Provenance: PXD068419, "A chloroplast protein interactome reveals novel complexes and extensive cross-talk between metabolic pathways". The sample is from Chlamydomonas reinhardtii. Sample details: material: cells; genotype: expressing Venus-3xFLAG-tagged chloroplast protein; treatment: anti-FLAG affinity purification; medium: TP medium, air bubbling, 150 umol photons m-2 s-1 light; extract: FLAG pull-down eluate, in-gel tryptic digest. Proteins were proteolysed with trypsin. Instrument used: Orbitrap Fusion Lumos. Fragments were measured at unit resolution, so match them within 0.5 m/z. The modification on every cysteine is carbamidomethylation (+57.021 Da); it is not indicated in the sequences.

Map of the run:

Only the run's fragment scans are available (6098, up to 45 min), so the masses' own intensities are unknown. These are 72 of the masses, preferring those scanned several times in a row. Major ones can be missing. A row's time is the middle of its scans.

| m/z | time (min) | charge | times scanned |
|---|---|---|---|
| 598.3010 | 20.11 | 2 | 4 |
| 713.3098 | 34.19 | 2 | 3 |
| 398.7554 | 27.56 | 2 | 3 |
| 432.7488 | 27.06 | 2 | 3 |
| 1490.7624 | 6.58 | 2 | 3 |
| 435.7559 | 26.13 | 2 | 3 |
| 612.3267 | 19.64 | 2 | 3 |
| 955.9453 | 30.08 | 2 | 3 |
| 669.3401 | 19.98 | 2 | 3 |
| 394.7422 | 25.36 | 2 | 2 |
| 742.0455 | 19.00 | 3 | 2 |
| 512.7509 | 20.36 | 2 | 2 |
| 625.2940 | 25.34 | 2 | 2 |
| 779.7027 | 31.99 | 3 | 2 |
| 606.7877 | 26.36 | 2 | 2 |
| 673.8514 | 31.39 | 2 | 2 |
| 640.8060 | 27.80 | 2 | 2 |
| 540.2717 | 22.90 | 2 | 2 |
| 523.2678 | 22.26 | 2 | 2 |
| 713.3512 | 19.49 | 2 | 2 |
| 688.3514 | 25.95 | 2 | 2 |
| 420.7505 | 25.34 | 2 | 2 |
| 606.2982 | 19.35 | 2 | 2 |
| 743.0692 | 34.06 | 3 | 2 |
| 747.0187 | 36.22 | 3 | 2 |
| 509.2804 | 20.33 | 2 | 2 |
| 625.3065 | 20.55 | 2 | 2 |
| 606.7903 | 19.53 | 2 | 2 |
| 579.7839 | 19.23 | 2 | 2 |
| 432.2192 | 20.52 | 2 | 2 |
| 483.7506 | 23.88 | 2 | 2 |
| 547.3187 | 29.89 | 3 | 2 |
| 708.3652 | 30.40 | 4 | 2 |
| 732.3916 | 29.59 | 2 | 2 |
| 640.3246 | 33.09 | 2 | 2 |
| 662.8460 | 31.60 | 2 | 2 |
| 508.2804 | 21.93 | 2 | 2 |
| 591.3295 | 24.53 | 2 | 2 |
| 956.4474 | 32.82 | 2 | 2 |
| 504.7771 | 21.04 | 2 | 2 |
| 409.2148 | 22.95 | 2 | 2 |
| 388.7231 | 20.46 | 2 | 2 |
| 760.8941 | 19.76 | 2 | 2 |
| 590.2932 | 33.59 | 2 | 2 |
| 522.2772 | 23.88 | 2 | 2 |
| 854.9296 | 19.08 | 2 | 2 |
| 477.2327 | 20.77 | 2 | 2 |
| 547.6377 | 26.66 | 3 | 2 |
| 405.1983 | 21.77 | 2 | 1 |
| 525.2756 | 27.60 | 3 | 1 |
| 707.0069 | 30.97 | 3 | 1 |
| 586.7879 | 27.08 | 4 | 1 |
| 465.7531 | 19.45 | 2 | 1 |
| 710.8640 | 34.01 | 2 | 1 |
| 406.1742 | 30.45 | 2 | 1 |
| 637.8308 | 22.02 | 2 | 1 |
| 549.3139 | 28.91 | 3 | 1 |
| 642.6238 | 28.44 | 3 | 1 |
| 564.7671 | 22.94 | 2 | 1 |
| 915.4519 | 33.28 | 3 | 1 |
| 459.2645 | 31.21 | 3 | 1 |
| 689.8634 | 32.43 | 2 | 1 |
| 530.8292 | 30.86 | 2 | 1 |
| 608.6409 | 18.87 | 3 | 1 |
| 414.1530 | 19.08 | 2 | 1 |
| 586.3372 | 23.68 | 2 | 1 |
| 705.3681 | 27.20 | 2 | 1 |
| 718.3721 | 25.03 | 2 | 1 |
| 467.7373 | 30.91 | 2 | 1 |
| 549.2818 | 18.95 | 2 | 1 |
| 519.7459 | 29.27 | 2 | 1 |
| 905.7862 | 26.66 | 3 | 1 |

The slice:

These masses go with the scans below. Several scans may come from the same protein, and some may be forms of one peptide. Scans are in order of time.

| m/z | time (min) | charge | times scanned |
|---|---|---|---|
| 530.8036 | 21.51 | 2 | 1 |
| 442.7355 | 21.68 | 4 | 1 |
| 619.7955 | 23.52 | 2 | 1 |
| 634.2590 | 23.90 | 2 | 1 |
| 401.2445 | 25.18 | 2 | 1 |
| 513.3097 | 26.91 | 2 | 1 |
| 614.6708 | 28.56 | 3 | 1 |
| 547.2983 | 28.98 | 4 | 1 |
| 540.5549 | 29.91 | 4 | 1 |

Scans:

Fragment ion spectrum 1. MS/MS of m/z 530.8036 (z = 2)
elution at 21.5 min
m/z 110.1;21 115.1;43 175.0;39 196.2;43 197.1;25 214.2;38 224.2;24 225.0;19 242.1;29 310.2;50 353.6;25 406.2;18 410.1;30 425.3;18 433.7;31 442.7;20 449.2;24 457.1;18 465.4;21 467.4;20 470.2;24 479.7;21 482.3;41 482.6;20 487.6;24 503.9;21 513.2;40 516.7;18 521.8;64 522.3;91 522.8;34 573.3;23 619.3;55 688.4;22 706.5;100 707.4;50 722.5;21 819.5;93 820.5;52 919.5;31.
Proposed sequence: QLISHGHIR - confident
Source protein: Small ribosomal subunit protein uS4c (rps4, P48270)
Assigned peaks: 110.1 -> imm. H, 175.0 -> y(1), 214.2 -> a(2), 224.2 -> b(2)-H2O, 242.1 -> b(2), 310.2 -> y(5)++, 353.6 -> y(6)++, 410.1 -> y(7)++, 425.3 -> y(3), 482.3 -> y(4), 521.8 -> precursor-H2O++, 619.3 -> y(5), 688.4 -> y(6)-H2O, 706.5 -> y(6), 707.4 -> y(6) isotope, 819.5 -> y(7), 820.5 -> y(7) isotope

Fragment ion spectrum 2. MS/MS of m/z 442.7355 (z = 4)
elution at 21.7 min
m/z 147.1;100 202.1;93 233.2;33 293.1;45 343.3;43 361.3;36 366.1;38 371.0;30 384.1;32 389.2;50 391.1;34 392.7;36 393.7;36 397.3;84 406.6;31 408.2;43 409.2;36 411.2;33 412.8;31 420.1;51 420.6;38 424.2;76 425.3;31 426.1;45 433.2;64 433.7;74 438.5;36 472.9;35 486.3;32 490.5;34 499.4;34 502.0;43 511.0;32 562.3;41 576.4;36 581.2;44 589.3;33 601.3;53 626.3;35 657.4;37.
Proposed sequence: unassigned

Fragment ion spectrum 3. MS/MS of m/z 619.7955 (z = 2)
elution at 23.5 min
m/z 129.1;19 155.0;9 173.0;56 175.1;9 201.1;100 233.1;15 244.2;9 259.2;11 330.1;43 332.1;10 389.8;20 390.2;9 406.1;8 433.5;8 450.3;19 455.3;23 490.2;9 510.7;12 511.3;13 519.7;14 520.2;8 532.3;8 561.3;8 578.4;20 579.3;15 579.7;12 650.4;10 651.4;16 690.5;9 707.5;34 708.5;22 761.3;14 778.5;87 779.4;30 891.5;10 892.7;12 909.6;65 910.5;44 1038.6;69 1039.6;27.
Proposed sequence: AEEMAEQFRK - confident
Source protein: Ribosomal protein S1 homologue (S1, Q70DX8)
Assigned peaks: 129.1 -> y(1)-H2O, 173.0 -> a(2), 201.1 -> b(2), 330.1 -> b(3), 389.8 -> y(6)++, 450.3 -> y(3), 455.3 -> y(7)++, 519.7 -> y(8)++, 532.3 -> b(5), 561.3 -> y(4)-NH3, 578.4 -> y(4), 690.5 -> y(5)-NH3, 707.5 -> y(5), 761.3 -> a(7) or y(6)-NH3, 778.5 -> y(6), 779.4 -> y(6) isotope, 891.5 -> y(7)-H2O, 909.6 -> y(7), 910.5 -> y(7) isotope, 1038.6 -> y(8), 1039.6 -> y(8) isotope

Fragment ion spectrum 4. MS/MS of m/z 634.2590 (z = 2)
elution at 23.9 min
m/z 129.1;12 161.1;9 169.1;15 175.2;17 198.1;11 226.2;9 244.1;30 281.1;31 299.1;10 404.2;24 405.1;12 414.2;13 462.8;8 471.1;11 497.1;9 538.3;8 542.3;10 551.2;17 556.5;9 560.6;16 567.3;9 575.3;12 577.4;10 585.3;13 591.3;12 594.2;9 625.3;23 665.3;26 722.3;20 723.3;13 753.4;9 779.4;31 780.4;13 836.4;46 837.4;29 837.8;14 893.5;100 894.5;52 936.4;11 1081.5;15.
Proposed sequence: EGGMGGGGGGFGGDR - confident
Source protein: Eukaryotic translation initiation factor 3 subunit C (CHLRE_04g217550v5, A0A2K3DTD5)
Assigned peaks: 169.1 -> b(2)-H2O, 175.2 -> y(1), 226.2 -> b(3)-H2O, 244.1 -> b(3), 404.2 -> y(4), 414.2 -> b(5)-H2O, 471.1 -> b(6)-H2O, 551.2 -> y(5), 575.3 -> a(8), 591.3 -> y(6)-NH3, 625.3 -> precursor-H2O++, 665.3 -> y(7), 722.3 -> y(8), 779.4 -> y(9), 780.4 -> y(9) isotope, 836.4 -> y(10), 837.4 -> y(10) isotope, 893.5 -> y(11), 894.5 -> y(11) isotope, 1081.5 -> y(13)

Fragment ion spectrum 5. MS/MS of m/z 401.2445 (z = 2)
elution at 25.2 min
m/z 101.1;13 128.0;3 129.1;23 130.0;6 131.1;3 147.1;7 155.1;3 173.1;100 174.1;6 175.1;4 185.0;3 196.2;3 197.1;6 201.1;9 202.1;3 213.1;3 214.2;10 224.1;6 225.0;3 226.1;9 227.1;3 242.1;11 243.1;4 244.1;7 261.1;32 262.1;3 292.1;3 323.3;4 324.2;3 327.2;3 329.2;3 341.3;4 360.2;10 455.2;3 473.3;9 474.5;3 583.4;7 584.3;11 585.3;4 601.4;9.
Proposed sequence: SLQLVNK - confident
Source protein: Small ribosomal subunit protein uS4c (rps4, P48270)
Assigned peaks: 129.1 -> y(1)-H2O, 147.1 -> y(1), 173.1 -> a(2), 201.1 -> b(2), 244.1 -> y(2)-NH3, 261.1 -> y(2), 329.2 -> b(3), 360.2 -> y(3), 473.3 -> y(4), 474.5 -> y(4) isotope, 583.4 -> y(5)-H2O, 584.3 -> y(5)-NH3, 585.3 -> y(5)-NH3 isotope, 601.4 -> y(5)

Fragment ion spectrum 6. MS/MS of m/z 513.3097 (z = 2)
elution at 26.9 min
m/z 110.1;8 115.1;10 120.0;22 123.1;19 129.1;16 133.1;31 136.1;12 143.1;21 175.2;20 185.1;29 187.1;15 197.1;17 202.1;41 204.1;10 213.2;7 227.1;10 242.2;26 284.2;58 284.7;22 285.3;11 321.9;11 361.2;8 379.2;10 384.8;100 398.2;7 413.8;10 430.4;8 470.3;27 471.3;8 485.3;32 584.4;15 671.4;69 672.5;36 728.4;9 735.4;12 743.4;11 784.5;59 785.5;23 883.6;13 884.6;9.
Proposed sequence: AAVLSNPVVR - confident
Source protein: G8 domain-containing protein (CHLRE_06g279700v5, A0A2K3DPJ3)
Assigned peaks: 115.1 -> a(2), 143.1 -> b(2), 175.2 -> y(1), 242.2 -> b(3), 470.3 -> y(4), 471.3 -> y(4) isotope, 584.4 -> y(5), 671.4 -> y(6), 672.5 -> y(6) isotope, 735.4 -> b(8)-NH3, 784.5 -> y(7), 785.5 -> y(7) isotope, 883.6 -> y(8), 884.6 -> y(8) isotope

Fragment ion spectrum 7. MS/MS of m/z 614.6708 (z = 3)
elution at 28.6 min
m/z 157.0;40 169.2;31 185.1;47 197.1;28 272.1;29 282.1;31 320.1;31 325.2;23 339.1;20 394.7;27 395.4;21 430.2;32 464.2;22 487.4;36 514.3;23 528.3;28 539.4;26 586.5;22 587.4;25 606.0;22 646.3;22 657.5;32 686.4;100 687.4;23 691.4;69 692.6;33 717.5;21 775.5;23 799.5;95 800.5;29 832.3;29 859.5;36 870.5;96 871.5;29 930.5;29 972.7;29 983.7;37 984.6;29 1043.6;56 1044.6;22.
Proposed sequence: GTHGPLQPALALASQQPR - confident
Source protein: PHD-type domain-containing protein (CHLRE_16g694208v5, A0A2K3CSE1)
Assigned peaks: 272.1 -> y(2), 282.1 -> b(6)++, 325.2 -> a(4), 394.7 -> b(8)++, 430.2 -> b(9)++, 528.3 -> y(4), 686.4 -> y(6), 687.4 -> y(6) isotope, 691.4 -> b(7), 692.6 -> b(7) isotope, 799.5 -> y(7), 800.5 -> y(7) isotope, 859.5 -> b(9), 870.5 -> y(8), 871.5 -> y(8) isotope, 972.7 -> b(10), 983.7 -> y(9), 984.6 -> y(9) isotope, 1043.6 -> b(11), 1044.6 -> b(11) isotope

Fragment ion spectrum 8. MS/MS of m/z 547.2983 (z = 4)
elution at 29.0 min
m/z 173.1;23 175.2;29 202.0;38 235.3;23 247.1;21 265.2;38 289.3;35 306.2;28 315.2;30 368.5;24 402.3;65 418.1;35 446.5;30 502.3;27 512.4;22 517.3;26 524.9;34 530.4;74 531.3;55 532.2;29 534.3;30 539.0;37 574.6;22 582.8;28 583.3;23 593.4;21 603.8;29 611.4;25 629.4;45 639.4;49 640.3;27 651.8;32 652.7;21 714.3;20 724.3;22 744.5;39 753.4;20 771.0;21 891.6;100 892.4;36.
Proposed sequence: EYKVHINPNSLFDVQVKR - confident
Source protein: Glycogen phosphorylase, muscle form (PYGM, P00489, Oryctolagus cuniculus), a common contaminant
Assigned peaks: 175.2 -> y(1), 265.2 -> a(2), 315.2 -> y(5)++, 402.3 -> y(3), 446.5 -> y(7)++, 502.3 -> b(4)-H2O, 512.4 -> y(4)-H2O, 530.4 -> y(4), 582.8 -> b(10)-H2O++, 603.8 -> y(10)++, 611.4 -> y(5)-H2O, 629.4 -> y(5), 639.4 -> b(5)-H2O or b(11)-H2O++, 651.8 -> y(11)++, 744.5 -> y(6), 753.4 -> b(6)-NH3, 891.6 -> y(7), 892.4 -> y(7) isotope

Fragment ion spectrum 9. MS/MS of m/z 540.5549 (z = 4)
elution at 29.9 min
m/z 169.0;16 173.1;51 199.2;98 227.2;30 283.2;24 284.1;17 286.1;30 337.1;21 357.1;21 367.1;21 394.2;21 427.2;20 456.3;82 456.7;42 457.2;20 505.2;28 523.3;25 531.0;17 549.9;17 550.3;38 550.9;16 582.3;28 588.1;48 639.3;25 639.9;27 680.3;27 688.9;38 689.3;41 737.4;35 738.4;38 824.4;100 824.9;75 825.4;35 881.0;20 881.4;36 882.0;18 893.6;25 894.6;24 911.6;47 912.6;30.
Proposed sequence: LITAIGDVVNHDPVVGDRLR - fairly confident
Source protein: Glycogen phosphorylase, muscle form (PYGM, P00489, Oryctolagus cuniculus), a common contaminant
Assigned peaks: 199.2 -> a(2), 227.2 -> b(2), 456.3 -> y(8)++, 531.0 -> y(14)+++, 550.3 -> y(15)+++, 582.3 -> y(10)++, 588.1 -> y(16)+++, 639.3 -> y(11)++ or y(18)-H2O+++, 689.3 -> y(12)++, 738.4 -> y(13)++, 824.4 -> y(15)++, 881.4 -> y(16)++, 893.6 -> y(8)-H2O, 911.6 -> y(8), 912.6 -> y(8) isotope

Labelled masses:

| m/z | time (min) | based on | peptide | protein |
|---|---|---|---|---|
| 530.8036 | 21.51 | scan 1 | QLISHGHIR | rps4 |
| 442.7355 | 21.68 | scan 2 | unknown | - |
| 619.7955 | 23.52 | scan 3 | AEEMAEQFRK | Ribosomal protein S1 homologue (Q70DX8) |
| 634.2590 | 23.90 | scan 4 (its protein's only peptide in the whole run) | EGGMGGGGGGFGGDR | Eukaryotic translation initiation factor 3 subunit C (A0A2K3DTD5) (rests on one peptide) |
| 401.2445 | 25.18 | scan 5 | SLQLVNK | rps4 |
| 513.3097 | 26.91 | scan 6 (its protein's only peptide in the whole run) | AAVLSNPVVR | G8 domain-containing protein (A0A2K3DPJ3) (rests on one peptide) |
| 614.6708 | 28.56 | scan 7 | GTHGPLQPALALASQQPR | PHD-type domain-containing protein (A0A2K3CSE1) |
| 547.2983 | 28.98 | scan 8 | EYKVHINPNSLFDVQVKR | PYGM of Oryctolagus cuniculus, a contaminant |
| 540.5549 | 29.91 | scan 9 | LITAIGDVVNHDPVVGDRLR | PYGM of Oryctolagus cuniculus, a contaminant |

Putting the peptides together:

- Scans 1 and 5: 2 peptides of Small ribosomal subunit protein uS4c (rps4, P48270). These scans cover residues 130-138 and 165-171 of its 257 residues.
- Scans 8 and 9: 2 peptides of Glycogen phosphorylase, muscle form (PYGM, P00489, Oryctolagus cuniculus), a common contaminant. These scans cover residues 553-570 and 623-642 of its 843 residues.